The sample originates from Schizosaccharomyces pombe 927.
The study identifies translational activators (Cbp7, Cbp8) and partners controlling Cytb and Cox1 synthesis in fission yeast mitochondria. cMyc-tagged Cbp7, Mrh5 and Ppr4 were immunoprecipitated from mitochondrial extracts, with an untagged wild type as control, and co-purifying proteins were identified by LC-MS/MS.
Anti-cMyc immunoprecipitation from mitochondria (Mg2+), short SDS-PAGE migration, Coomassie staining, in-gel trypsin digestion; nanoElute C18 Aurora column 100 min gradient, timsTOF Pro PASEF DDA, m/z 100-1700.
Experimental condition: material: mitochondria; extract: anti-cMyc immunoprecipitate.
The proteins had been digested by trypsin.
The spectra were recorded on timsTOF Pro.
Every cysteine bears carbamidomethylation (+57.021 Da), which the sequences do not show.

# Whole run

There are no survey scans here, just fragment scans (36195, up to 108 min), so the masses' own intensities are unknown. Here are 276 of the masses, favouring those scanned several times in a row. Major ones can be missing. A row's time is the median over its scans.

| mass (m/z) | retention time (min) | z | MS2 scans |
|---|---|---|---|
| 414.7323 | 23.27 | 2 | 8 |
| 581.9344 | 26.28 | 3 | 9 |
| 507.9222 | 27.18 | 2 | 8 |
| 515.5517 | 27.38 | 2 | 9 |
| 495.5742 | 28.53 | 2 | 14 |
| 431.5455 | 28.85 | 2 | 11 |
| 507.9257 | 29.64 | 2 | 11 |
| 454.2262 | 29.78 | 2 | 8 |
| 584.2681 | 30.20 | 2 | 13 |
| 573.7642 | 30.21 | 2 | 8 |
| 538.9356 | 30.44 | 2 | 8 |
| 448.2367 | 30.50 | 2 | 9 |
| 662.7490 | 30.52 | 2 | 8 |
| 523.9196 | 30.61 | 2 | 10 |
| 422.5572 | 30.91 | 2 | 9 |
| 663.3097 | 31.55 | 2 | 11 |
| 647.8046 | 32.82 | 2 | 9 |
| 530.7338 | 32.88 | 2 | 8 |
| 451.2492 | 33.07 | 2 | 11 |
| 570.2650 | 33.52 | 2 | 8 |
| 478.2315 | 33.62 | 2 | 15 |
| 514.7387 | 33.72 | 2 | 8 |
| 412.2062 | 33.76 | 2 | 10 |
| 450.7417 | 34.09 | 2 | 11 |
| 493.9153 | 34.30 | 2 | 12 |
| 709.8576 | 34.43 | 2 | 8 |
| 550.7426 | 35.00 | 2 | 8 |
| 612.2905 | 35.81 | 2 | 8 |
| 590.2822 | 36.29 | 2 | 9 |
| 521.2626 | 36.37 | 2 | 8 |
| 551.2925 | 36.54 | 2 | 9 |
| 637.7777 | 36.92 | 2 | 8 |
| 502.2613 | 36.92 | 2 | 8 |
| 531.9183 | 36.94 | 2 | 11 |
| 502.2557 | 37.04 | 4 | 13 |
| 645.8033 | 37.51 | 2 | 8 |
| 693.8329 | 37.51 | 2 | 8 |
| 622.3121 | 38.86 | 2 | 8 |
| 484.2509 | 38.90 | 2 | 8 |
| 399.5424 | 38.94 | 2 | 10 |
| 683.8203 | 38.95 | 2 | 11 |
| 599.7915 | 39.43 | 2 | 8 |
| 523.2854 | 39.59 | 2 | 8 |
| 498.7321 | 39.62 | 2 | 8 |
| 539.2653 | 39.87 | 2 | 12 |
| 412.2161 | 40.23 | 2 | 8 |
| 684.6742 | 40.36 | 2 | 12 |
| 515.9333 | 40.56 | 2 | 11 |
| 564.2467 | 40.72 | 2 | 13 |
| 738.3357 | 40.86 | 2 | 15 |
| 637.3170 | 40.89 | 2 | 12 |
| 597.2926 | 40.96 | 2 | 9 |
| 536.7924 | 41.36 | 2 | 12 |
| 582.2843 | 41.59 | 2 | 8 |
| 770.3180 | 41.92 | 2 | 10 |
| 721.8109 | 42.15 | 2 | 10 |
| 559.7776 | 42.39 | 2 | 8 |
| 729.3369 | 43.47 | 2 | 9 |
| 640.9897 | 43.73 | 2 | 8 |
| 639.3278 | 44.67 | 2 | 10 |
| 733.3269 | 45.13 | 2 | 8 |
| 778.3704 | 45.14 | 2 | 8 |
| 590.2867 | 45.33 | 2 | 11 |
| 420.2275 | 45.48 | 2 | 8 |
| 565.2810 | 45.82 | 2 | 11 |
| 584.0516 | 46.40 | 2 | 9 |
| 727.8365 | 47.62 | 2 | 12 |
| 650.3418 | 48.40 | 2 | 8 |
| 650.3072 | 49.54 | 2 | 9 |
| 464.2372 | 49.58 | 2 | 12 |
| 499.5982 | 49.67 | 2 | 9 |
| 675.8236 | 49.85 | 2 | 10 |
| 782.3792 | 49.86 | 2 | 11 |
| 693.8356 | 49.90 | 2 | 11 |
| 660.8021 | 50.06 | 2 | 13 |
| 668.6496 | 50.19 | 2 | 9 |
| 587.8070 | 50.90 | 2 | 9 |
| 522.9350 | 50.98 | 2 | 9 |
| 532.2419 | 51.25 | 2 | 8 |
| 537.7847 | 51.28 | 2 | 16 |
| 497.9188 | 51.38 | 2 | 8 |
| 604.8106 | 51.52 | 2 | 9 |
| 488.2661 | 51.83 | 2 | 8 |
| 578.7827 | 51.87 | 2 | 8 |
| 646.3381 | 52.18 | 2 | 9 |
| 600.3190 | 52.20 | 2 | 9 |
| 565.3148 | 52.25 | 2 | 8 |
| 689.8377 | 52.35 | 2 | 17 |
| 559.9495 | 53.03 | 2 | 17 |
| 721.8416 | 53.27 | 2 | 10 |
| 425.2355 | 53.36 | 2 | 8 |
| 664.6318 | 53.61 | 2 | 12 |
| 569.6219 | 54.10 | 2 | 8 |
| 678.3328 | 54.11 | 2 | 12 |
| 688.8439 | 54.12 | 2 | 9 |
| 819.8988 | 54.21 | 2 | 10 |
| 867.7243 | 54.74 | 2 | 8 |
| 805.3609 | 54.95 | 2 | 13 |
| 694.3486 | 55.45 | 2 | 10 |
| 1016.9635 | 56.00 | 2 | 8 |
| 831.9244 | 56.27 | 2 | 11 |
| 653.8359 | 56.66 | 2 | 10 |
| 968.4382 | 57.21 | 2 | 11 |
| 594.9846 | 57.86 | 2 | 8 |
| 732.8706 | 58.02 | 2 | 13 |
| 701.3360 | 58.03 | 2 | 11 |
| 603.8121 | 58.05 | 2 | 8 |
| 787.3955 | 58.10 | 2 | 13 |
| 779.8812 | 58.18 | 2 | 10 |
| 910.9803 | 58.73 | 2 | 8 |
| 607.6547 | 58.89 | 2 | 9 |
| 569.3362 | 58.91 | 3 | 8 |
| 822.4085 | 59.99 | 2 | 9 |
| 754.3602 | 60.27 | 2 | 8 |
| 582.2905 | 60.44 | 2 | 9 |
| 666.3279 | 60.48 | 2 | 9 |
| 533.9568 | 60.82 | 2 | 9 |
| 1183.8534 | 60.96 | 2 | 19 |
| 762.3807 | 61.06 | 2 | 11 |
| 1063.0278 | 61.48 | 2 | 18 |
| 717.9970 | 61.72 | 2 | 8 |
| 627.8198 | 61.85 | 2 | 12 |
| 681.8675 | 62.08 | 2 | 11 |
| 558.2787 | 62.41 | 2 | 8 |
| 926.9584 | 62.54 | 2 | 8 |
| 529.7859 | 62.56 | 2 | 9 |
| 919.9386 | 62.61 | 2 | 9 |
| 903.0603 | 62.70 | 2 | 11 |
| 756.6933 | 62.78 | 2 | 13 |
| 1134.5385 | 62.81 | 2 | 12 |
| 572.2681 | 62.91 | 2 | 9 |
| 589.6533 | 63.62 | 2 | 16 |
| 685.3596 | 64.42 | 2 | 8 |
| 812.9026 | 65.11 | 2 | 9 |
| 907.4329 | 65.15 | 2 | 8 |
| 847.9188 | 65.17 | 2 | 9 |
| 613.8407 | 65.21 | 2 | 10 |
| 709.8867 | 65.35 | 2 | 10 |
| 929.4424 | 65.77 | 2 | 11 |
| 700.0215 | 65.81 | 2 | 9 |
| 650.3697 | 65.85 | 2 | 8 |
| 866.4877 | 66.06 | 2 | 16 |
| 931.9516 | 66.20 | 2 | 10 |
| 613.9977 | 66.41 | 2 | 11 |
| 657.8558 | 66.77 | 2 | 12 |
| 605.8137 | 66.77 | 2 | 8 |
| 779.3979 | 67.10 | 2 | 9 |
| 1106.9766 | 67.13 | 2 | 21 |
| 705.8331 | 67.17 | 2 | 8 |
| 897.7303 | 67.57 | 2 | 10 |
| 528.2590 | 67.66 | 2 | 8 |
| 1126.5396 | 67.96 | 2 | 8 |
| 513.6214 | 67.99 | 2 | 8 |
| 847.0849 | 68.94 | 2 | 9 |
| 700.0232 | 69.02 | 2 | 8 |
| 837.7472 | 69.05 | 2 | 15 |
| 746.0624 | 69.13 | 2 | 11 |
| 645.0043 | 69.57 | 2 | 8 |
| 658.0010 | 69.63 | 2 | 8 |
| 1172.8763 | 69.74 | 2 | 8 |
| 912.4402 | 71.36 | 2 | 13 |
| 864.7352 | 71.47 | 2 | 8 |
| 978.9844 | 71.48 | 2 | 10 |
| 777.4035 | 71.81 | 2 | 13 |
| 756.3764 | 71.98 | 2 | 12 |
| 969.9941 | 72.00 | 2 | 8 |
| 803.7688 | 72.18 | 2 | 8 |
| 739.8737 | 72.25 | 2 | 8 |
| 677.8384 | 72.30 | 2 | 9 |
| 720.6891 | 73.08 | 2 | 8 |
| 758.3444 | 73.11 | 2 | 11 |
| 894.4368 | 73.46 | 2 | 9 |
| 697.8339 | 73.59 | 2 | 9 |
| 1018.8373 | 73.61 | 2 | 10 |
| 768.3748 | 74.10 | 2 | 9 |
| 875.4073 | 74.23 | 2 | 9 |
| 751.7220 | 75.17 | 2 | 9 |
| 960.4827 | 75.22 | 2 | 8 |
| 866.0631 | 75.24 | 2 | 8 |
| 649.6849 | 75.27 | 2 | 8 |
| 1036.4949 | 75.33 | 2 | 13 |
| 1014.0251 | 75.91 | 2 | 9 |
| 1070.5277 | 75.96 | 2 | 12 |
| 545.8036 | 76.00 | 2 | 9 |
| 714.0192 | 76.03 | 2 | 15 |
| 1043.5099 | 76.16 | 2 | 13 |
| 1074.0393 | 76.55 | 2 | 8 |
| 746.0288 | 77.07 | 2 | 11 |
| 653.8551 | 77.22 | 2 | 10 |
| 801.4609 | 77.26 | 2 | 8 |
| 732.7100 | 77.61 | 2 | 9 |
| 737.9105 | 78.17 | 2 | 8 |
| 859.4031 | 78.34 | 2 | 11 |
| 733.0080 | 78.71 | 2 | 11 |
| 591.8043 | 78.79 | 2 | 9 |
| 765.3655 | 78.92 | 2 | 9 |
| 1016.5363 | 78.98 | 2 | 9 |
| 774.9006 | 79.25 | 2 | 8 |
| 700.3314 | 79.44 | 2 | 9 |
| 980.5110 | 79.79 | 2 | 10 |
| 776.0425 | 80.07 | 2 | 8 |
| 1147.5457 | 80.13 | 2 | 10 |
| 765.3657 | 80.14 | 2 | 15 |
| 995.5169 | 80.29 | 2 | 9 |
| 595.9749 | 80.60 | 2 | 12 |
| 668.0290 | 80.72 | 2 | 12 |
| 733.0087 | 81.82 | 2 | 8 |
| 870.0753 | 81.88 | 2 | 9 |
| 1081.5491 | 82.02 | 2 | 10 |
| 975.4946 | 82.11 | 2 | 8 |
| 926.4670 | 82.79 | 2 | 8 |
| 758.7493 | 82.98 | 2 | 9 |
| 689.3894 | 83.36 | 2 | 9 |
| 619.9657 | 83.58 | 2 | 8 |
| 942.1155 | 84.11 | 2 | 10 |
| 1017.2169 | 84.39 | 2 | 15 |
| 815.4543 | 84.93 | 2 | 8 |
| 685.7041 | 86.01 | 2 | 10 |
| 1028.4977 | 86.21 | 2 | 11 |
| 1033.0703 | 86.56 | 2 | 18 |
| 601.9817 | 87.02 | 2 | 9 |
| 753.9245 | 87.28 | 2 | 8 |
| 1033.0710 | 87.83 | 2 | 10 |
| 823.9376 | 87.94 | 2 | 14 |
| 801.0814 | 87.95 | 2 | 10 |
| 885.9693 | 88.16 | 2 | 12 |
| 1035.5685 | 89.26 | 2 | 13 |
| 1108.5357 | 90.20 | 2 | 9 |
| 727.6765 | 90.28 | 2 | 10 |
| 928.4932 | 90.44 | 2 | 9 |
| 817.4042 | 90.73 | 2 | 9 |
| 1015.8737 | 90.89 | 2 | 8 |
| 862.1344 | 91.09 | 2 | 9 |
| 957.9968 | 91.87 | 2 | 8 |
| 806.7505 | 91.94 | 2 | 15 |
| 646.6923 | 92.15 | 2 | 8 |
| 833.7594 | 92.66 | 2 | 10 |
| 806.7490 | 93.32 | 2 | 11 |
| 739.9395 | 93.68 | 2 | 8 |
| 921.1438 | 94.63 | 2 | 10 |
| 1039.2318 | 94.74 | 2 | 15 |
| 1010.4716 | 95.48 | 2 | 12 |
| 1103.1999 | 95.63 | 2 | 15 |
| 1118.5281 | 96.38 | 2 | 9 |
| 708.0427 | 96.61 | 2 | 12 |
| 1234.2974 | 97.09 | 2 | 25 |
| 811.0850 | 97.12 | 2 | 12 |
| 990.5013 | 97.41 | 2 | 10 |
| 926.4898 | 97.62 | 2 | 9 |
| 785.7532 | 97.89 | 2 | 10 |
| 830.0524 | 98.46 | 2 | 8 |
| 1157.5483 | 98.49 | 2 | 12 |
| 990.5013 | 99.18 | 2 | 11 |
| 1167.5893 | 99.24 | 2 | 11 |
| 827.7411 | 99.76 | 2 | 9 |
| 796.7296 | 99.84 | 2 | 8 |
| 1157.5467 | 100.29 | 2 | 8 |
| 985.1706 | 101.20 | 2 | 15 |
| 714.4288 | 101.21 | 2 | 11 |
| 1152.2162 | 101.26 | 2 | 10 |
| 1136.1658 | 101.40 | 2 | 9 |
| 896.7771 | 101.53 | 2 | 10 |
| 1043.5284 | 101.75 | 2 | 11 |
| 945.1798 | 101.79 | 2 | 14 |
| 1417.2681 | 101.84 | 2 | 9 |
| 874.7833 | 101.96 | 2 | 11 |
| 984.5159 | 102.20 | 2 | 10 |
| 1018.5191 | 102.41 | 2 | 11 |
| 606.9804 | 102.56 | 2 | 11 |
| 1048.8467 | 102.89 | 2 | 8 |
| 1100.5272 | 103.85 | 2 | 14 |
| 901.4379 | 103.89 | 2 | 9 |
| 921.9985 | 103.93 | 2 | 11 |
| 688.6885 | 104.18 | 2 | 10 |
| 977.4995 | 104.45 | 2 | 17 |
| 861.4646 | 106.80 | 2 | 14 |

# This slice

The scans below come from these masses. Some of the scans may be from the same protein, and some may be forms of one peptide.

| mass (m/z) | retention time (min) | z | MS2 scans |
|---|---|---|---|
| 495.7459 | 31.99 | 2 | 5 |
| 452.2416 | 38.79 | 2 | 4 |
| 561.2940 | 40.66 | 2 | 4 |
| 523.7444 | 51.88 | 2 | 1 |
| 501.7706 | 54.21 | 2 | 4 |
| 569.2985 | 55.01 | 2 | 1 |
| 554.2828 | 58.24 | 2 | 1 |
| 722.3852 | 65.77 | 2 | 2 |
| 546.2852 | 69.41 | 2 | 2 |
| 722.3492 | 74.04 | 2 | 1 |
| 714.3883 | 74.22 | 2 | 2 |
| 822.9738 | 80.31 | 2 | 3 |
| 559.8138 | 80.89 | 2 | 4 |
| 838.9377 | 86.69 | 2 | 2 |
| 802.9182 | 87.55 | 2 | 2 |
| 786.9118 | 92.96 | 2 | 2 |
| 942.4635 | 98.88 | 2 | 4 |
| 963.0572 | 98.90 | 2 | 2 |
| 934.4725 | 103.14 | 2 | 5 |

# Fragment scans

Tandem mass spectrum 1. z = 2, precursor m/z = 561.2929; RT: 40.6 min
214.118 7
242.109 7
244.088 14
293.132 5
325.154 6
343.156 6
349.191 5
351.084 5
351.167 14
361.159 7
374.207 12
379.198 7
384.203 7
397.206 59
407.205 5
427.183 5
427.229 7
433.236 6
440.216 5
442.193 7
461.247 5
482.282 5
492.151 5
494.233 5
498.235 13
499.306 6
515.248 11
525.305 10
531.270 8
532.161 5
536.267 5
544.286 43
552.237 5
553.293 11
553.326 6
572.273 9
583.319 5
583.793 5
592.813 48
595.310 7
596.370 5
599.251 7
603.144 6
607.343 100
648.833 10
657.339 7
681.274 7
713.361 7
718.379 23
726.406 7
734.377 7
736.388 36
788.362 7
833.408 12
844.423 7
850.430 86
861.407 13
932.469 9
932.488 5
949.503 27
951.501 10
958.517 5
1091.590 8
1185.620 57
Peaks accounted for:
| m/z | ion |
|---|---|
| 397.206 | y(3) |
| 607.343 | y(5) |
| 736.388 | y(6) |
| 850.430 | y(7) |
| 949.503 | y(8) |
| 515.248 | b(5) |
| 379.198 | y(3)-H2O |
| 718.379 | y(6)-H2O |
| 833.408 | y(7)-NH3 |
| 932.469 | y(8)-NH3 |
| 214.118 | internal-VN |
| 374.207 | internal-PIY |
| 440.216 | internal-VNEP |
Call: ATVNEPIYSK
Confidence: 99%
Source protein: Alpha-1,2-mannosyltransferase alg9 (alg9, Q9P7Q9)

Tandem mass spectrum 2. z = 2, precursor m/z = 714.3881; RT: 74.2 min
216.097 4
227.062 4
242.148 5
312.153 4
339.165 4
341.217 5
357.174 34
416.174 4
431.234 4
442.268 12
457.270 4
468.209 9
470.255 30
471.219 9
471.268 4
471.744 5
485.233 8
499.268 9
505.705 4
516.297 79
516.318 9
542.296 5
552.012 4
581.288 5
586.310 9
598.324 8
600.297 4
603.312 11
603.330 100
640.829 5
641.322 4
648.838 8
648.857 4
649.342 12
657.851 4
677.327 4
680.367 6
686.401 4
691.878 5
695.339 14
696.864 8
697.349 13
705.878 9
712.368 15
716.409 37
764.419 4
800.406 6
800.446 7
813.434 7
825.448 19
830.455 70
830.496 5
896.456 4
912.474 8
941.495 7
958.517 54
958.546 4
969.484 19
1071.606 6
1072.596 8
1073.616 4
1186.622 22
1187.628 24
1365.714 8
Peaks accounted for:
| m/z | ion |
|---|---|
| 516.297 | y(4) |
| 603.330 | y(5) |
| 716.409 | y(6) |
| 830.455 | y(7) |
| 958.517 | y(8) |
| 1071.606 | y(9) |
| 1186.622 | y(10) |
| 657.851 | y(11) 2+ |
| 242.148 | b(2) |
| 357.174 | b(3) |
| 470.255 | b(4) |
| 598.324 | b(5) |
| 712.368 | b(6) |
| 825.448 | b(7) |
| 912.474 | b(8) |
| 499.268 | y(4)-NH3 |
| 586.310 | y(5)-NH3 |
| 813.434 | y(7)-NH3 |
| 941.495 | y(8)-NH3 |
| 648.838 | y(11)-H2O 2+ |
| 649.342 | y(11)-NH3 2+ |
| 339.165 | b(3)-H2O |
| 581.288 | b(5)-NH3 |
| 695.339 | b(6)-NH3 |
| 442.268 | a(4) |
| 705.878 | precursor-NH3 2+ |
| 471.219 | internal-DLQN |
| 485.233 | internal-QDLQ |
| 1187.628 | y(10) isotope |
Call: IQDLQNLSPMLR
Confidence: 99%
Source protein: [Pyruvate dehydrogenase (acetyl-transferring)] kinase, mitochondrial (pkp1, Q9P6P9)

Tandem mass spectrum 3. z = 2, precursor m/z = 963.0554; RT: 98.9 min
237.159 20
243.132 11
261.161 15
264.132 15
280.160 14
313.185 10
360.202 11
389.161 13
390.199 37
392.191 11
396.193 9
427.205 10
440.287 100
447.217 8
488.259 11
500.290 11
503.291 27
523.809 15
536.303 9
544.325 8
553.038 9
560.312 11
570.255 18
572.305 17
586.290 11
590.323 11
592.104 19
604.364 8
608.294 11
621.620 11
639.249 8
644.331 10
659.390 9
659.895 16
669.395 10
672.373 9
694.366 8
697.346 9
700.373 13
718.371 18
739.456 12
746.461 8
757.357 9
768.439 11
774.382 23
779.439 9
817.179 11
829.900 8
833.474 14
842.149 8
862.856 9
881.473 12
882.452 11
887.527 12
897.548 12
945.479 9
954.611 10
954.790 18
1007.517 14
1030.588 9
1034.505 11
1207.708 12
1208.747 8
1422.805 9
Peaks accounted for:
| m/z | ion |
|---|---|
| 440.287 | y(4) |
| 1207.708 | y(11) |
| 604.364 | y(11) 2+ |
| 1422.805 | y(13) |
| 768.439 | y(14) 2+ |
| 243.132 | b(2) |
| 390.199 | b(3) |
| 503.291 | b(4) |
| 590.323 | b(5) |
| 718.371 | b(6) |
| 659.390 | y(12)-H2O 2+ |
| 833.474 | y(15)-NH3 2+ |
| 572.305 | b(5)-H2O |
| 700.373 | b(6)-H2O |
Call: EIFLSQPTLLELTPPVK
Confidence: 90%
Source protein: Serine/threonine-protein phosphatase PP-Z (pzh1, P78968)

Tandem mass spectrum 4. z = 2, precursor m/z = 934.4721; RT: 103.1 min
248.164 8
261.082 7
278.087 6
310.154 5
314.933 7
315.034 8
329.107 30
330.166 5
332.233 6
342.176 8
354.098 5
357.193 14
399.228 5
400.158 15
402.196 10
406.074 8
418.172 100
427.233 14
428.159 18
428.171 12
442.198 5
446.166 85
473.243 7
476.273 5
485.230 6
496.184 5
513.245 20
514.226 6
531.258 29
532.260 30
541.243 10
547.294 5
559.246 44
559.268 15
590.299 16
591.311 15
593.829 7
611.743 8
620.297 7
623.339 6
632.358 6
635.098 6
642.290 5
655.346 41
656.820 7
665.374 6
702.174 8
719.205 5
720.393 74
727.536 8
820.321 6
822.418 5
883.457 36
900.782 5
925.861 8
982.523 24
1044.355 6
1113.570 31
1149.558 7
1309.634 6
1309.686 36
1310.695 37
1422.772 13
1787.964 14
Peaks accounted for:
| m/z | ion |
|---|---|
| 248.164 | y(2) |
| 476.273 | y(4) |
| 623.339 | y(5) |
| 720.393 | y(6) |
| 883.457 | y(7) |
| 982.523 | y(8) |
| 1113.570 | y(9) |
| 1309.686 | y(11) |
| 655.346 | y(11) 2+ |
| 1422.772 | y(12) |
| 446.166 | b(4) |
| 559.246 | b(5) |
| 428.159 | b(4)-H2O |
| 541.243 | b(5)-H2O |
| 418.172 | a(4) |
| 531.258 | a(5) |
| 330.166 | internal-IDT |
| 357.193 | internal-GWI |
| 473.243 | internal-PFID |
| 590.299 | internal-PVMVY |
| 1310.695 | y(11) isotope |
Call: SDGWIPVMVYPFIDTK
Confidence: 99%
Source protein: Alpha-1,2-mannosyltransferase alg9 (alg9, Q9P7Q9)

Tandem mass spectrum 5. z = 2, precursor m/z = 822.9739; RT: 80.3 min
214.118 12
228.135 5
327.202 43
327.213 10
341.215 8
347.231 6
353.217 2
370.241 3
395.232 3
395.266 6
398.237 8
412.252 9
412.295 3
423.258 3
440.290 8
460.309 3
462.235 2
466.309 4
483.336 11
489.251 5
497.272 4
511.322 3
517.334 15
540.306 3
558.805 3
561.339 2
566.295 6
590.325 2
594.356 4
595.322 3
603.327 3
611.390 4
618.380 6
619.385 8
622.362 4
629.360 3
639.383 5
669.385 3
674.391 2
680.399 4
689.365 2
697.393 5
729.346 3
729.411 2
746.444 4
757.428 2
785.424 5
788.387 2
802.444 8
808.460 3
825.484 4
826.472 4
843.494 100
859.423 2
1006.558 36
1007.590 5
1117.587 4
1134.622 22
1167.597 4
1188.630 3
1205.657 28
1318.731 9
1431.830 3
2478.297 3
Peaks accounted for:
| m/z | ion |
|---|---|
| 347.231 | y(3) |
| 460.309 | y(4) |
| 517.334 | y(5) |
| 618.380 | y(6) |
| 746.444 | y(7) |
| 843.494 | y(8) |
| 1006.558 | y(9) |
| 1134.622 | y(10) |
| 1205.657 | y(11) |
| 603.327 | y(11) 2+ |
| 1318.731 | y(12) |
| 1431.830 | y(13) |
| 214.118 | b(2) |
| 327.202 | b(3) |
| 440.290 | b(4) |
| 511.322 | b(5) |
| 639.383 | b(6) |
| 802.444 | b(7) |
| 729.411 | y(7)-NH3 |
| 825.484 | y(8)-H2O |
| 826.472 | y(8)-NH3 |
| 1117.587 | y(10)-NH3 |
| 558.805 | y(10)-H2O 2+ |
| 1188.630 | y(11)-NH3 |
| 423.258 | b(4)-NH3 |
| 622.362 | b(6)-NH3 |
| 785.424 | b(7)-NH3 |
| 1167.597 | b(11)-H2O |
| 611.390 | a(6) |
| 228.135 | internal-NL |
| 341.215 | internal-NLL |
| 412.252 | internal-NLLA |
| 497.272 | internal-PQTGL |
Call: VNLLAQYPQTGLSLK
Confidence: 99%
Source protein: [Pyruvate dehydrogenase (acetyl-transferring)] kinase, mitochondrial (pkp1, Q9P6P9)

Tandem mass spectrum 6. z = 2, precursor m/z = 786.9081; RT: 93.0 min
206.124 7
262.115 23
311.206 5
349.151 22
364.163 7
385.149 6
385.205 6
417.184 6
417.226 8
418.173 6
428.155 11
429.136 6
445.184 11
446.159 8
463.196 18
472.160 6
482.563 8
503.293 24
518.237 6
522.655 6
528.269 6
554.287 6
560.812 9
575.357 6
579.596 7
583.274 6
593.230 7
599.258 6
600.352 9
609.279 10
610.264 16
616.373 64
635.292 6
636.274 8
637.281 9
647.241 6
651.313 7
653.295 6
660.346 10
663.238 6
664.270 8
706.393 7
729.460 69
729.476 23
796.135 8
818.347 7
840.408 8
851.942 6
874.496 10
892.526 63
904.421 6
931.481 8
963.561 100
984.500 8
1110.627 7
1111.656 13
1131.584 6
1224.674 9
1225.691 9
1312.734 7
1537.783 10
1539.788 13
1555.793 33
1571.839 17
Peaks accounted for:
| m/z | ion |
|---|---|
| 503.293 | y(4) |
| 616.373 | y(5) |
| 729.460 | y(6) |
| 892.526 | y(7) |
| 963.561 | y(8) |
| 1110.627 | y(9) |
| 1224.674 | y(10) |
| 262.115 | b(2) |
| 349.151 | b(3) |
| 463.196 | b(4) |
| 610.264 | b(5) |
| 445.184 | b(4)-H2O |
| 446.159 | b(4)-NH3 |
| 593.230 | b(5)-NH3 |
| 664.270 | b(6)-NH3 |
Call: FNSNFAYLLNTIR
Confidence: 99%
Source protein: [Pyruvate dehydrogenase (acetyl-transferring)] kinase, mitochondrial (pkp1, Q9P6P9)

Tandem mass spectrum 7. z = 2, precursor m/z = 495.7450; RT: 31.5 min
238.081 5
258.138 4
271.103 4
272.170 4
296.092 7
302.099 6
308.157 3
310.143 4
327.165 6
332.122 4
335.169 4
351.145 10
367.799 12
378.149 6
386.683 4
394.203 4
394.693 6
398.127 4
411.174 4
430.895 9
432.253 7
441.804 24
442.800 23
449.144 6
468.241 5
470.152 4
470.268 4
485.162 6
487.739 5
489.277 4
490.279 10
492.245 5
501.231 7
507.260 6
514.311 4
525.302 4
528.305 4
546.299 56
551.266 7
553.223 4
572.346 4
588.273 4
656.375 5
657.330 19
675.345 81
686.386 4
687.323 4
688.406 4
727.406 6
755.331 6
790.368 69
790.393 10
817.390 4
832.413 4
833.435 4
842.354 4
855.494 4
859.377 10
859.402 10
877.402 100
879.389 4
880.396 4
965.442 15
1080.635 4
Peaks accounted for:
| m/z | ion |
|---|---|
| 432.253 | y(4) |
| 489.277 | y(5) |
| 546.299 | y(6) |
| 675.345 | y(7) |
| 790.368 | y(8) |
| 877.402 | y(9) |
| 657.330 | y(7)-H2O |
| 386.683 | y(8)-H2O 2+ |
| 302.099 | internal-DEG |
Call: ISDEGGGISR
Confidence: 99%
Source protein: [Pyruvate dehydrogenase (acetyl-transferring)] kinase, mitochondrial (pkp1, Q9P6P9)

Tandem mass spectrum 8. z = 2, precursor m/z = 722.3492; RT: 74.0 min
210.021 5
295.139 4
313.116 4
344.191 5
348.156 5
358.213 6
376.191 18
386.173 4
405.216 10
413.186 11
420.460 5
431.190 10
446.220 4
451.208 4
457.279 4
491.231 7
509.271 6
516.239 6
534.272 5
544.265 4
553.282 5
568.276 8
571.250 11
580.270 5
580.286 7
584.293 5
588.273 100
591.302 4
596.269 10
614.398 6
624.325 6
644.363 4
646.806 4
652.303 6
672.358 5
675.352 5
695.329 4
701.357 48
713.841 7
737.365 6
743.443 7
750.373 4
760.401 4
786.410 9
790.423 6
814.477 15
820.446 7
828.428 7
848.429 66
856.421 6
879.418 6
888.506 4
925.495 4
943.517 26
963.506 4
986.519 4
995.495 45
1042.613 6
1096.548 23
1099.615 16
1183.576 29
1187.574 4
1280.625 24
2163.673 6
Peaks accounted for:
| m/z | ion |
|---|---|
| 376.191 | y(3) |
| 588.273 | y(5) |
| 701.357 | y(6) |
| 848.429 | y(7) |
| 995.495 | y(8) |
| 1096.548 | y(9) |
| 1183.576 | y(10) |
| 1280.625 | y(11) |
| 348.156 | b(3) |
| 596.269 | b(5) |
| 856.421 | b(7) |
| 571.250 | y(5)-NH3 |
| 431.190 | b(4)-H2O |
| 568.276 | a(5) |
| 828.428 | a(7) |
| 713.841 | precursor-NH3 2+ |
| 358.213 | internal-FLP |
Call: YPSTFFLPDNSR
Confidence: 99%
Source protein: Alpha-1,2-mannosyltransferase alg9 (alg9, Q9P7Q9)

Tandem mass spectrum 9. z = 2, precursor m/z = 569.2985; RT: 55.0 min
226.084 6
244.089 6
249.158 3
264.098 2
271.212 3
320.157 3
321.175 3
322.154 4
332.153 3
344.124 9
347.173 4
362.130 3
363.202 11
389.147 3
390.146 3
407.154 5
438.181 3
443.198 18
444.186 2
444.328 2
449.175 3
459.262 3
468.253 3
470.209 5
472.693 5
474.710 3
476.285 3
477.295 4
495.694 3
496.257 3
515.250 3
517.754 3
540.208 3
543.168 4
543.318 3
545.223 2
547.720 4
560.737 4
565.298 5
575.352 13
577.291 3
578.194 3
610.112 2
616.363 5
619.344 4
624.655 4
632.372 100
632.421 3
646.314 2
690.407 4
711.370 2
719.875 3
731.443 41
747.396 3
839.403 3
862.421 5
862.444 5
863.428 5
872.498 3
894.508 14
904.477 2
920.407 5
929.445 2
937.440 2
Peaks accounted for:
| m/z | ion |
|---|---|
| 363.202 | y(3) |
| 476.285 | y(4) |
| 575.352 | y(5) |
| 632.372 | y(6) |
| 731.443 | y(7) |
| 894.508 | y(8) |
| 244.089 | b(2) |
| 407.154 | b(3) |
| 862.421 | b(8) |
| 459.262 | y(4)-NH3 |
| 496.257 | y(9)-NH3 2+ |
| 226.084 | b(2)-H2O |
| 389.147 | b(3)-H2O |
| 863.428 | b(8) isotope |
Call: ENYVGVISTR
Confidence: 99%
Source protein: [Pyruvate dehydrogenase (acetyl-transferring)] kinase, mitochondrial (pkp1, Q9P6P9)

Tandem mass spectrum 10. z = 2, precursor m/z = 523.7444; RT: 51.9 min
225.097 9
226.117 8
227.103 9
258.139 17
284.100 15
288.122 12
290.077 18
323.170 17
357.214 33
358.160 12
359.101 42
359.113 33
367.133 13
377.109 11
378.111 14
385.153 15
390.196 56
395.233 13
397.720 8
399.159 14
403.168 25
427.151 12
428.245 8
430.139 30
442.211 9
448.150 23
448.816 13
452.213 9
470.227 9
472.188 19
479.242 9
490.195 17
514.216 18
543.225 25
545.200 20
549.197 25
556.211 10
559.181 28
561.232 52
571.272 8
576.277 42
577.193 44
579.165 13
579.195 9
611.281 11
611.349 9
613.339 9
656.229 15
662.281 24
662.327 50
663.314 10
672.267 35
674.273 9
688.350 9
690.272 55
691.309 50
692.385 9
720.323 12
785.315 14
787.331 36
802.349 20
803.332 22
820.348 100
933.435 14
Peaks accounted for:
| m/z | ion |
|---|---|
| 357.214 | y(3) |
| 403.168 | b(3) |
| 490.195 | b(4) |
| 561.232 | b(5) |
| 690.272 | b(6) |
| 787.331 | b(7) |
| 385.153 | b(3)-H2O |
| 472.188 | b(4)-H2O |
| 543.225 | b(5)-H2O |
| 672.267 | b(6)-H2O |
| 662.281 | a(6) |
| 288.122 | internal-ESA |
| 448.150 | internal-CESA |
Call: LCESAEPLQ
Confidence: 99%
Source protein: [Pyruvate dehydrogenase (acetyl-transferring)] kinase, mitochondrial (pkp1, Q9P6P9)
Another precursor seems to contribute: LIEDWNEK, charge 2, m/z 523.76; its peaks: y(3) 390.196, y(4) 576.277, y(5) 691.309, y(6) 820.348, y(7) 933.435

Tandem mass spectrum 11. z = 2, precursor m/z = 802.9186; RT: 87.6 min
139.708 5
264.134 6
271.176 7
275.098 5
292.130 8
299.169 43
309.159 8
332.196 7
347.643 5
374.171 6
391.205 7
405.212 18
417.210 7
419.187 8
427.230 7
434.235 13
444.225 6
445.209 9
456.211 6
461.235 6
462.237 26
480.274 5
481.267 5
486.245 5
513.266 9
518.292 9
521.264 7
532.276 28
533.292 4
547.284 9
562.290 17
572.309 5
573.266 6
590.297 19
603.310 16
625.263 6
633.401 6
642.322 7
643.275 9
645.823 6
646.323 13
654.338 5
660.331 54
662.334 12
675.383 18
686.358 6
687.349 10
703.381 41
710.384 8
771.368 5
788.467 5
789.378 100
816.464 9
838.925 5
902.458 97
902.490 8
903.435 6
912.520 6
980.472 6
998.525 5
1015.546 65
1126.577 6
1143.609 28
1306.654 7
Peaks accounted for:
| m/z | ion |
|---|---|
| 332.196 | y(3) |
| 461.235 | y(4) |
| 532.276 | y(5) |
| 603.310 | y(6) |
| 660.331 | y(7) |
| 789.378 | y(8) |
| 902.458 | y(9) |
| 1015.546 | y(10) |
| 1143.609 | y(11) |
| 572.309 | y(11) 2+ |
| 1306.654 | y(12) |
| 710.384 | y(13) 2+ |
| 299.169 | b(3) |
| 462.237 | b(4) |
| 590.297 | b(5) |
| 703.381 | b(6) |
| 816.464 | b(7) |
| 642.322 | y(7)-H2O |
| 771.368 | y(8)-H2O |
| 998.525 | y(10)-NH3 |
| 444.225 | b(4)-H2O |
| 445.209 | b(4)-NH3 |
| 573.266 | b(5)-NH3 |
| 686.358 | b(6)-NH3 |
| 1126.577 | b(11)-H2O |
| 271.176 | a(3) |
| 675.383 | a(6) |
| 788.467 | a(7) |
| 264.134 | internal-YQ-CO |
| 292.130 | internal-YQ |
| 405.212 | internal-IYQ |
Call: ANIYQIIEGAAENAK
Confidence: 99%
Source protein: [Pyruvate dehydrogenase (acetyl-transferring)] kinase, mitochondrial (pkp1, Q9P6P9)

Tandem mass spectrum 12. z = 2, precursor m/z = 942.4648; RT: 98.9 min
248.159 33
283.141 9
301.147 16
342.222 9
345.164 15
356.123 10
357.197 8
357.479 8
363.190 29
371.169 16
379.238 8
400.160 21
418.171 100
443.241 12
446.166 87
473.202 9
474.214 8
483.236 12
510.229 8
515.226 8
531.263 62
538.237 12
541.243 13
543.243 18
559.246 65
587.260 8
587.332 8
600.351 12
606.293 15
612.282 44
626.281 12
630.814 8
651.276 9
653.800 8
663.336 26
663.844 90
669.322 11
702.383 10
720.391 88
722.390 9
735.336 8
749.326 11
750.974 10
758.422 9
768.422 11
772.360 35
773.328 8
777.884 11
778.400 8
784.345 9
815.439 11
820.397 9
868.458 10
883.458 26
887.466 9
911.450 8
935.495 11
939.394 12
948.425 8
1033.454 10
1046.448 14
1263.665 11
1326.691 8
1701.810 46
Relative to scan 4, the neutral mass is about 15.99 Da heavier. Shared peaks include that scan's b(4), b(5), y(2), y(6) and y(7). Shifted by that mass, divided by the ion's charge: that scan's y(11) 2+ to 663.336.
Peaks accounted for:
| m/z | ion |
|---|---|
| 248.159 | y(2) |
| 363.190 | y(3) |
| 720.391 | y(6) |
| 883.458 | y(7) |
| 663.336 | y(11) 2+ |
| 446.166 | b(4) |
| 559.246 | b(5) |
| 702.383 | y(6)-H2O |
| 606.293 | y(10)-NH3 2+ |
| 541.243 | b(5)-H2O |
| 418.171 | a(4) |
Call: SDGWIPVM[Oxidation]VYPFIDTK
Confidence: 90%
Source protein: Alpha-1,2-mannosyltransferase alg9 (alg9, Q9P7Q9)

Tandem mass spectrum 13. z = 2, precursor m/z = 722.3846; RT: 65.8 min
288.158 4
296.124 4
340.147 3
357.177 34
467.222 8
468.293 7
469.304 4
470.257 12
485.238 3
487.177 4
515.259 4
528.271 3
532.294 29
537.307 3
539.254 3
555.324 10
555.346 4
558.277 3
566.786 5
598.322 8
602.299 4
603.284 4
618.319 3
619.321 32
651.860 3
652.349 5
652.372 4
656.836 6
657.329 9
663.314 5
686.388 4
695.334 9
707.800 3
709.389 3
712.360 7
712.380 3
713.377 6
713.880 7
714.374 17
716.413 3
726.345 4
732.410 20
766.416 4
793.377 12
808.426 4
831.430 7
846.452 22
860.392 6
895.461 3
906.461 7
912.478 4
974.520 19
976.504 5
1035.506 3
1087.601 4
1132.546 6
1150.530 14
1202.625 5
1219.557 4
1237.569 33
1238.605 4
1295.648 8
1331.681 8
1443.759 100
Compared with scan 2, the neutral mass is about 15.99 Da heavier. The peaks in common include that scan's b(3), b(4), b(5), b(6) and b(8). Shifted by that mass: that scan's y(4) to 532.294, y(5) to 619.321, y(6) to 732.410, y(7) to 846.452, y(8) to 974.520.
Peaks accounted for:
| m/z | ion |
|---|---|
| 532.294 | y(4) |
| 619.321 | y(5) |
| 732.410 | y(6) |
| 846.452 | y(7) |
| 974.520 | y(8) |
| 1087.601 | y(9) |
| 1202.625 | y(10) |
| 357.177 | b(3) |
| 470.257 | b(4) |
| 598.322 | b(5) |
| 712.360 | b(6) |
| 912.478 | b(8) |
| 468.293 | y(4)-CH4SO |
| 515.259 | y(4)-NH3 |
| 555.324 | y(5)-CH4SO |
| 602.299 | y(5)-NH3 |
| 656.836 | y(11)-H2O 2+ |
| 657.329 | y(11)-NH3 2+ |
| 340.147 | b(3)-NH3 |
| 695.334 | b(6)-NH3 |
| 808.426 | b(7)-NH3 |
| 895.461 | b(8)-NH3 |
| 713.377 | precursor-H2O 2+ |
| 713.880 | precursor-NH3 2+ |
| 1443.759 | precursor |
| 485.238 | internal-QDLQ |
Call: IQDLQNLSPM[Oxidation]LR
Confidence: 99%
Source protein: [Pyruvate dehydrogenase (acetyl-transferring)] kinase, mitochondrial (pkp1, Q9P6P9)

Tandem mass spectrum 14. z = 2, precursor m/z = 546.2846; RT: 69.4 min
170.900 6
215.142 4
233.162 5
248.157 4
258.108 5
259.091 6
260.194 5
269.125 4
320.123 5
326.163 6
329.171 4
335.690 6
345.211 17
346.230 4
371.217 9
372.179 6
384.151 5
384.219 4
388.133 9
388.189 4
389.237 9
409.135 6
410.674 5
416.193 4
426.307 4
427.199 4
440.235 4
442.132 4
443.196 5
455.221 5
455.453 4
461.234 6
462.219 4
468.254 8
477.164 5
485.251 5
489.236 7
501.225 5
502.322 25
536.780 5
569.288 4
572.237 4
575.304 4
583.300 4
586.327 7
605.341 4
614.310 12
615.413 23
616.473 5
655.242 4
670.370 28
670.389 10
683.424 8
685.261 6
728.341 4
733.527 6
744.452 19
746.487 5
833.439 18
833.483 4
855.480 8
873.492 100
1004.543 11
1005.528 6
Peaks accounted for:
| m/z | ion |
|---|---|
| 260.194 | y(2) |
| 389.237 | y(3) |
| 502.322 | y(4) |
| 615.413 | y(5) |
| 744.452 | y(6) |
| 873.492 | y(7) |
| 1004.543 | y(8) |
| 477.164 | b(4) |
| 855.480 | y(7)-H2O |
| 572.237 | b(5)-H2O |
| 320.123 | a(3) |
| 372.179 | internal-EEI |
Call: SMEEIIELK
Confidence: 99%
Source protein: [Pyruvate dehydrogenase (acetyl-transferring)] kinase, mitochondrial (pkp1, Q9P6P9)

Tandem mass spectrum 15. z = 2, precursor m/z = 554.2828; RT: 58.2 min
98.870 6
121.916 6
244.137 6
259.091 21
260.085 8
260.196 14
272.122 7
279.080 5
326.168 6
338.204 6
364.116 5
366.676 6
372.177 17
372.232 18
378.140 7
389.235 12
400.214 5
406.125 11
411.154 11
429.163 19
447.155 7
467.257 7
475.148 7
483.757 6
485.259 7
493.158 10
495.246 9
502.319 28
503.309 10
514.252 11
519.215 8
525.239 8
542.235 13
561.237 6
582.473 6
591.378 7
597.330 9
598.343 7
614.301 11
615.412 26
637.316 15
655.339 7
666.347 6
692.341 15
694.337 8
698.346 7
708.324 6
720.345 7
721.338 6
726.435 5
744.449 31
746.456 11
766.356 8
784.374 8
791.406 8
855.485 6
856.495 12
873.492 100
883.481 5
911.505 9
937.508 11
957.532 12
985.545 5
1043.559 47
Against scan 14, this peptide measures about 16.00 Da heavier. The peaks in common include scan 14's y(2), y(3), y(4), y(5), y(6) and y(7). Shifted by that mass: scan 14's b(4) to 493.158.
Peaks accounted for:
| m/z | ion |
|---|---|
| 260.196 | y(2) |
| 389.235 | y(3) |
| 502.319 | y(4) |
| 615.412 | y(5) |
| 744.449 | y(6) |
| 873.492 | y(7) |
| 364.116 | b(3) |
| 493.158 | b(4) |
| 726.435 | y(6)-H2O |
| 855.485 | y(7)-H2O |
| 429.163 | b(4)-CH4SO |
| 475.148 | b(4)-H2O |
| 784.374 | b(7)-CH4SO |
| 372.177 | internal-EEI |
| 406.125 | internal-M[Oxidation]EE |
| 485.259 | internal-EEII |
Call: SM[Oxidation]EEIIELK
Confidence: 99%
Source protein: [Pyruvate dehydrogenase (acetyl-transferring)] kinase, mitochondrial (pkp1, Q9P6P9)

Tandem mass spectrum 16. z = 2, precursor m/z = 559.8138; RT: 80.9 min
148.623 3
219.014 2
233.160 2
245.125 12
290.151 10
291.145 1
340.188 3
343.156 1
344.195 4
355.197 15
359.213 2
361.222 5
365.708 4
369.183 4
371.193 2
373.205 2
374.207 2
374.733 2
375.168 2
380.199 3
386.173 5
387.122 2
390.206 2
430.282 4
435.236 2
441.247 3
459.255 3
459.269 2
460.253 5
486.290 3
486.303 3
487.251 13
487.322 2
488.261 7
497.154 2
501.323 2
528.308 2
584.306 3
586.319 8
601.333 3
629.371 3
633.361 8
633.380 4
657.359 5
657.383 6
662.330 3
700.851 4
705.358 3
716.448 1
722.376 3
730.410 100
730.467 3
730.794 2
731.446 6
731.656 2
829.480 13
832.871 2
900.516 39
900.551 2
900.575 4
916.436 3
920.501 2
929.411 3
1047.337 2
Peaks accounted for:
| m/z | ion |
|---|---|
| 373.205 | y(3) |
| 486.290 | y(4) |
| 633.361 | y(5) |
| 730.410 | y(6) |
| 365.708 | y(6) 2+ |
| 829.480 | y(7) |
| 900.516 | y(8) |
| 290.151 | b(3) |
| 355.197 | y(3)-H2O |
| 344.195 | internal-VPF |
| 487.251 | internal-PFIE |
| 584.306 | internal-PFIEP |
Call: AFAVPFIEPK
Confidence: 99%
Source protein: Alpha-1,2-mannosyltransferase alg9 (alg9, Q9P7Q9)

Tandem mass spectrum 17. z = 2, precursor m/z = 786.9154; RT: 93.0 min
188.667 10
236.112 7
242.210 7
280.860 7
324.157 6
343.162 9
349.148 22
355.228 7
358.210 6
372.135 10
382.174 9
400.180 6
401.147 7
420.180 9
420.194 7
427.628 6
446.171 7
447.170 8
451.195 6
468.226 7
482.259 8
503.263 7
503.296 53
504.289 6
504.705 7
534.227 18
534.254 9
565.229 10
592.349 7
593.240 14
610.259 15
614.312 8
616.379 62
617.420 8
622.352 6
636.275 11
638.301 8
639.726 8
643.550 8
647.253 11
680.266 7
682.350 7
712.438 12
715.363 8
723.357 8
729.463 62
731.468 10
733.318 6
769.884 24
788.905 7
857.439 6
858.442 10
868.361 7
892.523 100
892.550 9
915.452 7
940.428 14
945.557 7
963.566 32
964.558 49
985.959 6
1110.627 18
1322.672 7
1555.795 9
The same precursor as scan 6 and at about the same time. Recurring here: that scan's b(3), b(5), y(4), y(5), y(6), y(7), y(8) and y(9).
Peaks accounted for:
| m/z | ion |
|---|---|
| 503.296 | y(4) |
| 616.379 | y(5) |
| 729.463 | y(6) |
| 892.523 | y(7) |
| 963.566 | y(8) |
| 1110.627 | y(9) |
| 349.148 | b(3) |
| 610.259 | b(5) |
| 712.438 | y(6)-NH3 |
| 945.557 | y(8)-H2O |
| 446.171 | b(4)-NH3 |
| 593.240 | b(5)-NH3 |
| 940.428 | b(8)-NH3 |
| 382.174 | internal-FAY |
Call: FNSNFAYLLNTIR
Confidence: 99%
Source protein: [Pyruvate dehydrogenase (acetyl-transferring)] kinase, mitochondrial (pkp1, Q9P6P9)

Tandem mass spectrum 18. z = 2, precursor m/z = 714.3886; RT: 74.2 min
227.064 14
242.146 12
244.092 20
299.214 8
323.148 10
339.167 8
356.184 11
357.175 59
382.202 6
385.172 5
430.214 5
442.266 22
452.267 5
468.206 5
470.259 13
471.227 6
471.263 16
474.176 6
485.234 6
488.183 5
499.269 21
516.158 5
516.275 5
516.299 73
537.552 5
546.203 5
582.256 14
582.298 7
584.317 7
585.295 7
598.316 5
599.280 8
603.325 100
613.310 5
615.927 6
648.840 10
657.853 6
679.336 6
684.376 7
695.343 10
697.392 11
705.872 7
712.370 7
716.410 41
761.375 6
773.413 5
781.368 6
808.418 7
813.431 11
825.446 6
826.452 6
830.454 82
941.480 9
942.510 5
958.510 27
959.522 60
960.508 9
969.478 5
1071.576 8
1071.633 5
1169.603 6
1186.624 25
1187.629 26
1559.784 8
Same precursor as scan 2 and at about the same time. The peaks in common include that scan's b(7), y(4), y(5), y(6), y(7), y(8), y(10) and y(11) 2+.
Peaks accounted for:
| m/z | ion |
|---|---|
| 516.299 | y(4) |
| 603.325 | y(5) |
| 716.410 | y(6) |
| 830.454 | y(7) |
| 958.510 | y(8) |
| 1186.624 | y(10) |
| 657.853 | y(11) 2+ |
| 242.146 | b(2) |
| 357.175 | b(3) |
| 470.259 | b(4) |
| 598.316 | b(5) |
| 712.370 | b(6) |
| 825.446 | b(7) |
| 499.269 | y(4)-NH3 |
| 813.431 | y(7)-NH3 |
| 941.480 | y(8)-NH3 |
| 1169.603 | y(10)-NH3 |
| 585.295 | y(10)-NH3 2+ |
| 648.840 | y(11)-H2O 2+ |
| 339.167 | b(3)-H2O |
| 695.343 | b(6)-NH3 |
| 808.418 | b(7)-NH3 |
| 442.266 | a(4) |
| 705.872 | precursor-NH3 2+ |
| 244.092 | internal-QD |
| 485.234 | internal-QDLQ |
| 1187.629 | y(10) isotope |
Call: IQDLQNLSPMLR
Confidence: 99%
Source protein: [Pyruvate dehydrogenase (acetyl-transferring)] kinase, mitochondrial (pkp1, Q9P6P9)

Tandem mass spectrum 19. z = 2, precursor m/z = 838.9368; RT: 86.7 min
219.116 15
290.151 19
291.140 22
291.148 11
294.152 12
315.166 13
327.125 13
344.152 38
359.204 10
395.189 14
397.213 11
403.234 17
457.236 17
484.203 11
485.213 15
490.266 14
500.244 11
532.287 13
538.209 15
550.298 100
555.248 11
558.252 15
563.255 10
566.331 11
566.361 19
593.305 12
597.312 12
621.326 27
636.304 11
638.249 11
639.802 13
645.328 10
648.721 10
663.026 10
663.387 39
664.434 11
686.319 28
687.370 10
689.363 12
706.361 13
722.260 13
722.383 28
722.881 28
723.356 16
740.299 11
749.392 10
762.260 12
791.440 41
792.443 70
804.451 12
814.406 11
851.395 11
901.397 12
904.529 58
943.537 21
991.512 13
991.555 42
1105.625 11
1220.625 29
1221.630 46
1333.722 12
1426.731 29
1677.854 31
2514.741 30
Peaks accounted for:
| m/z | ion |
|---|---|
| 290.151 | y(2) |
| 403.234 | y(3) |
| 550.298 | y(4) |
| 663.387 | y(5) |
| 791.440 | y(6) |
| 904.529 | y(7) |
| 991.555 | y(8) |
| 1220.625 | y(10) |
| 1333.722 | y(11) |
| 344.152 | b(3) |
| 457.236 | b(4) |
| 686.319 | b(6) |
| 532.287 | y(4)-H2O |
| 722.383 | y(12)-H2O 2+ |
| 722.881 | y(12)-NH3 2+ |
| 327.125 | b(3)-NH3 |
| 555.248 | b(5)-NH3 |
| 315.166 | internal-NSI |
Call: TNQIDNSIQIFLDR
Confidence: 99%
Source protein: [Pyruvate dehydrogenase (acetyl-transferring)] kinase, mitochondrial (pkp1, Q9P6P9)

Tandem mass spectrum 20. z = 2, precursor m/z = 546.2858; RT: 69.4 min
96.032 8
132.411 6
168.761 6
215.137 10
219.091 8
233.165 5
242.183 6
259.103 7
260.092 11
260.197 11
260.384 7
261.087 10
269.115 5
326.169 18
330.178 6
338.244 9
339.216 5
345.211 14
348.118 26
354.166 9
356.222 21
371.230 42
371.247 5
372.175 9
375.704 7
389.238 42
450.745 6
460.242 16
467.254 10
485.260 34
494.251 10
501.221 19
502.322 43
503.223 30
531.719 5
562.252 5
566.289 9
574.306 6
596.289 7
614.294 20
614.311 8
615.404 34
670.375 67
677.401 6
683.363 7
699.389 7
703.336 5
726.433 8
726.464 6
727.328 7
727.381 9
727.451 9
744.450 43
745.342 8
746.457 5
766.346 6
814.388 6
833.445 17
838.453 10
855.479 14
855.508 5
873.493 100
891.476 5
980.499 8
Same precursor as scan 14 and at about the same time. Shared peaks include that scan's y(2), y(3), y(4), y(5), y(6) and y(7).
Peaks accounted for:
| m/z | ion |
|---|---|
| 260.197 | y(2) |
| 389.238 | y(3) |
| 502.322 | y(4) |
| 615.404 | y(5) |
| 744.450 | y(6) |
| 873.493 | y(7) |
| 348.118 | b(3) |
| 703.336 | b(6) |
| 371.230 | y(3)-H2O |
| 726.433 | y(6)-H2O |
| 855.479 | y(7)-H2O |
| 494.251 | y(8)-NH3 2+ |
| 354.166 | internal-EEI-H2O |
| 372.175 | internal-EEI |
| 485.260 | internal-EEII |
Call: SMEEIIELK
Confidence: 99%
Source protein: [Pyruvate dehydrogenase (acetyl-transferring)] kinase, mitochondrial (pkp1, Q9P6P9)

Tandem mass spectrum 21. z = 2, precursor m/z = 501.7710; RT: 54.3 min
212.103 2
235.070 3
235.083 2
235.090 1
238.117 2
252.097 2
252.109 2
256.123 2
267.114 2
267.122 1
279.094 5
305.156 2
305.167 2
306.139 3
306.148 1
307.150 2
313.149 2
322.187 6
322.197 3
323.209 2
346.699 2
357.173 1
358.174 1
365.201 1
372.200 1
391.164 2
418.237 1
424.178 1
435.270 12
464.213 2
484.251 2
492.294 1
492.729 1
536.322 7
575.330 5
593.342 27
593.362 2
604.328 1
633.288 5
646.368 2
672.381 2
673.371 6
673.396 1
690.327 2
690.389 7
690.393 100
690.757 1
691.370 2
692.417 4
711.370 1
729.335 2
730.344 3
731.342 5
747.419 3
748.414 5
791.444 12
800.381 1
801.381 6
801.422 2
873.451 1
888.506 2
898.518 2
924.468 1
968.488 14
Peaks accounted for:
| m/z | ion |
|---|---|
| 322.187 | y(2) |
| 435.270 | y(3) |
| 536.322 | y(4) |
| 593.342 | y(5) |
| 690.393 | y(6) |
| 791.444 | y(7) |
| 212.103 | b(2) |
| 313.149 | b(3) |
| 305.156 | y(2)-NH3 |
| 575.330 | y(5)-H2O |
| 672.381 | y(6)-H2O |
| 673.371 | y(6)-NH3 |
Call: NPTPGTLFR
Confidence: 99%
Source protein: [Pyruvate dehydrogenase (acetyl-transferring)] kinase, mitochondrial (pkp1, Q9P6P9)

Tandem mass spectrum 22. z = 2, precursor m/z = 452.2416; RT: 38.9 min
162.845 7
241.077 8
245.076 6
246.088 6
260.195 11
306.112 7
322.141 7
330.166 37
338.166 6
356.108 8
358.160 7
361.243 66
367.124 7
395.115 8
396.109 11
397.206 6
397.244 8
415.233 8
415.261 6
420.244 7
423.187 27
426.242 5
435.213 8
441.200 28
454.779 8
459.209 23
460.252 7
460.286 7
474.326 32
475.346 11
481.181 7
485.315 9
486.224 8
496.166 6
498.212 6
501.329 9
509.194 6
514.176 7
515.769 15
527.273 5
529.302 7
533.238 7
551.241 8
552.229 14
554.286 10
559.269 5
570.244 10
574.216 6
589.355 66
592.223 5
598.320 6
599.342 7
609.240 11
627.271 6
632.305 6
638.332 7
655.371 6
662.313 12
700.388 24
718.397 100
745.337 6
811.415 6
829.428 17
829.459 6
Peaks accounted for:
| m/z | ion |
|---|---|
| 260.195 | y(2) |
| 361.243 | y(3) |
| 474.326 | y(4) |
| 589.355 | y(5) |
| 718.397 | y(6) |
| 700.388 | y(6)-H2O |
| 829.428 | y(7)-NH3 |
| 330.166 | internal-DIT |
| 358.160 | internal-EDI |
| 459.209 | internal-EDIT |
Call: GQEDITIK
Confidence: 99%
Source protein: [Pyruvate dehydrogenase (acetyl-transferring)] kinase, mitochondrial (pkp1, Q9P6P9)

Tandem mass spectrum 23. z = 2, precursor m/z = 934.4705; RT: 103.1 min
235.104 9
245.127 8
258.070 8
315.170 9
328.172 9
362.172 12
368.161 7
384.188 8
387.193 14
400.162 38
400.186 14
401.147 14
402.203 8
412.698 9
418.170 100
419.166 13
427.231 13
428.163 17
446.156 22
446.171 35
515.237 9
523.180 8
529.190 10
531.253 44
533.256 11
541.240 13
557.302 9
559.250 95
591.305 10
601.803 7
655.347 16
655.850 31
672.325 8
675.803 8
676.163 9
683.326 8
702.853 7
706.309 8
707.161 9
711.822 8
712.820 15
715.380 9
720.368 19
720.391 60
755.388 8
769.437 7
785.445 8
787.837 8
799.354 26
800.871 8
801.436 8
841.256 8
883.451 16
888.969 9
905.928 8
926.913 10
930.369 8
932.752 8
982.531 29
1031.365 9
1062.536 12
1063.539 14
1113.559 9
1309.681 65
The same precursor as scan 4 and at about the same time. Recurring here: scan 4's b(4), b(5), y(6), y(7), y(8), y(9), y(11) and y(11) 2+.
Peaks accounted for:
| m/z | ion |
|---|---|
| 720.391 | y(6) |
| 883.451 | y(7) |
| 982.531 | y(8) |
| 1113.559 | y(9) |
| 1309.681 | y(11) |
| 655.347 | y(11) 2+ |
| 446.171 | b(4) |
| 559.250 | b(5) |
| 428.163 | b(4)-H2O |
| 541.240 | b(5)-H2O |
| 418.170 | a(4) |
| 531.253 | a(5) |
Call: SDGWIPVMVYPFIDTK
Confidence: 90%
Source protein: Alpha-1,2-mannosyltransferase alg9 (alg9, Q9P7Q9)

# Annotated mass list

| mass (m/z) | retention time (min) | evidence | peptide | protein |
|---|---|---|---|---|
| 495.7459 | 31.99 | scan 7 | ISDEGGGISR | pkp1 |
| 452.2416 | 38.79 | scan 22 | GQEDITIK | pkp1 |
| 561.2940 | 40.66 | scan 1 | ATVNEPIYSK | alg9 |
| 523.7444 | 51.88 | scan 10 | LCESAEPLQ | pkp1 |
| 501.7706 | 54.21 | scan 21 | NPTPGTLFR | pkp1 |
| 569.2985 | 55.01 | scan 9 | ENYVGVISTR | pkp1 |
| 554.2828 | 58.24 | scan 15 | SM[Oxidation]EEIIELK | pkp1 |
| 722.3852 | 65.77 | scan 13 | IQDLQNLSPM[Oxidation]LR | pkp1 |
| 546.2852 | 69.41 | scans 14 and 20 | SMEEIIELK | pkp1 |
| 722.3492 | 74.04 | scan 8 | YPSTFFLPDNSR | alg9 |
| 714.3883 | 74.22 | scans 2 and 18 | IQDLQNLSPMLR | pkp1 |
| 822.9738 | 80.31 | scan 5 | VNLLAQYPQTGLSLK | pkp1 |
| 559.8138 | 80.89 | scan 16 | AFAVPFIEPK | alg9 |
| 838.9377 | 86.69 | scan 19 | TNQIDNSIQIFLDR | pkp1 |
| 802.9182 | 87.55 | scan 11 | ANIYQIIEGAAENAK | pkp1 |
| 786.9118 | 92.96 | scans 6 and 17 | FNSNFAYLLNTIR | pkp1 |
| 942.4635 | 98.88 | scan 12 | SDGWIPVM[Oxidation]VYPFIDTK | alg9 |
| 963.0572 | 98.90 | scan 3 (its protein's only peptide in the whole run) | EIFLSQPTLLELTPPVK | pzh1 (rests on one peptide) |
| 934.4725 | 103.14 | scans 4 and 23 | SDGWIPVMVYPFIDTK | alg9 |

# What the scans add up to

- Scans 1, 4, 8, 12, 16 and 23: 4 peptides of Alpha-1,2-mannosyltransferase alg9 (alg9, Q9P7Q9). These scans cover residues 431-442, 508-533 and 541-550 of its 577 residues.
- Scans 2, 5, 6, 7, 9, 10, 11, 13, 14, 15, 17, 18, 19, 20, 21 and 22: 11 peptides of [Pyruvate dehydrogenase (acetyl-transferring)] kinase, mitochondrial (pkp1, Q9P6P9). These scans cover residues 12-26, 34-42, 59-70, 85-93, 163-175, 196-209, 234-258, 326-343 and 417-425 of its 425 residues.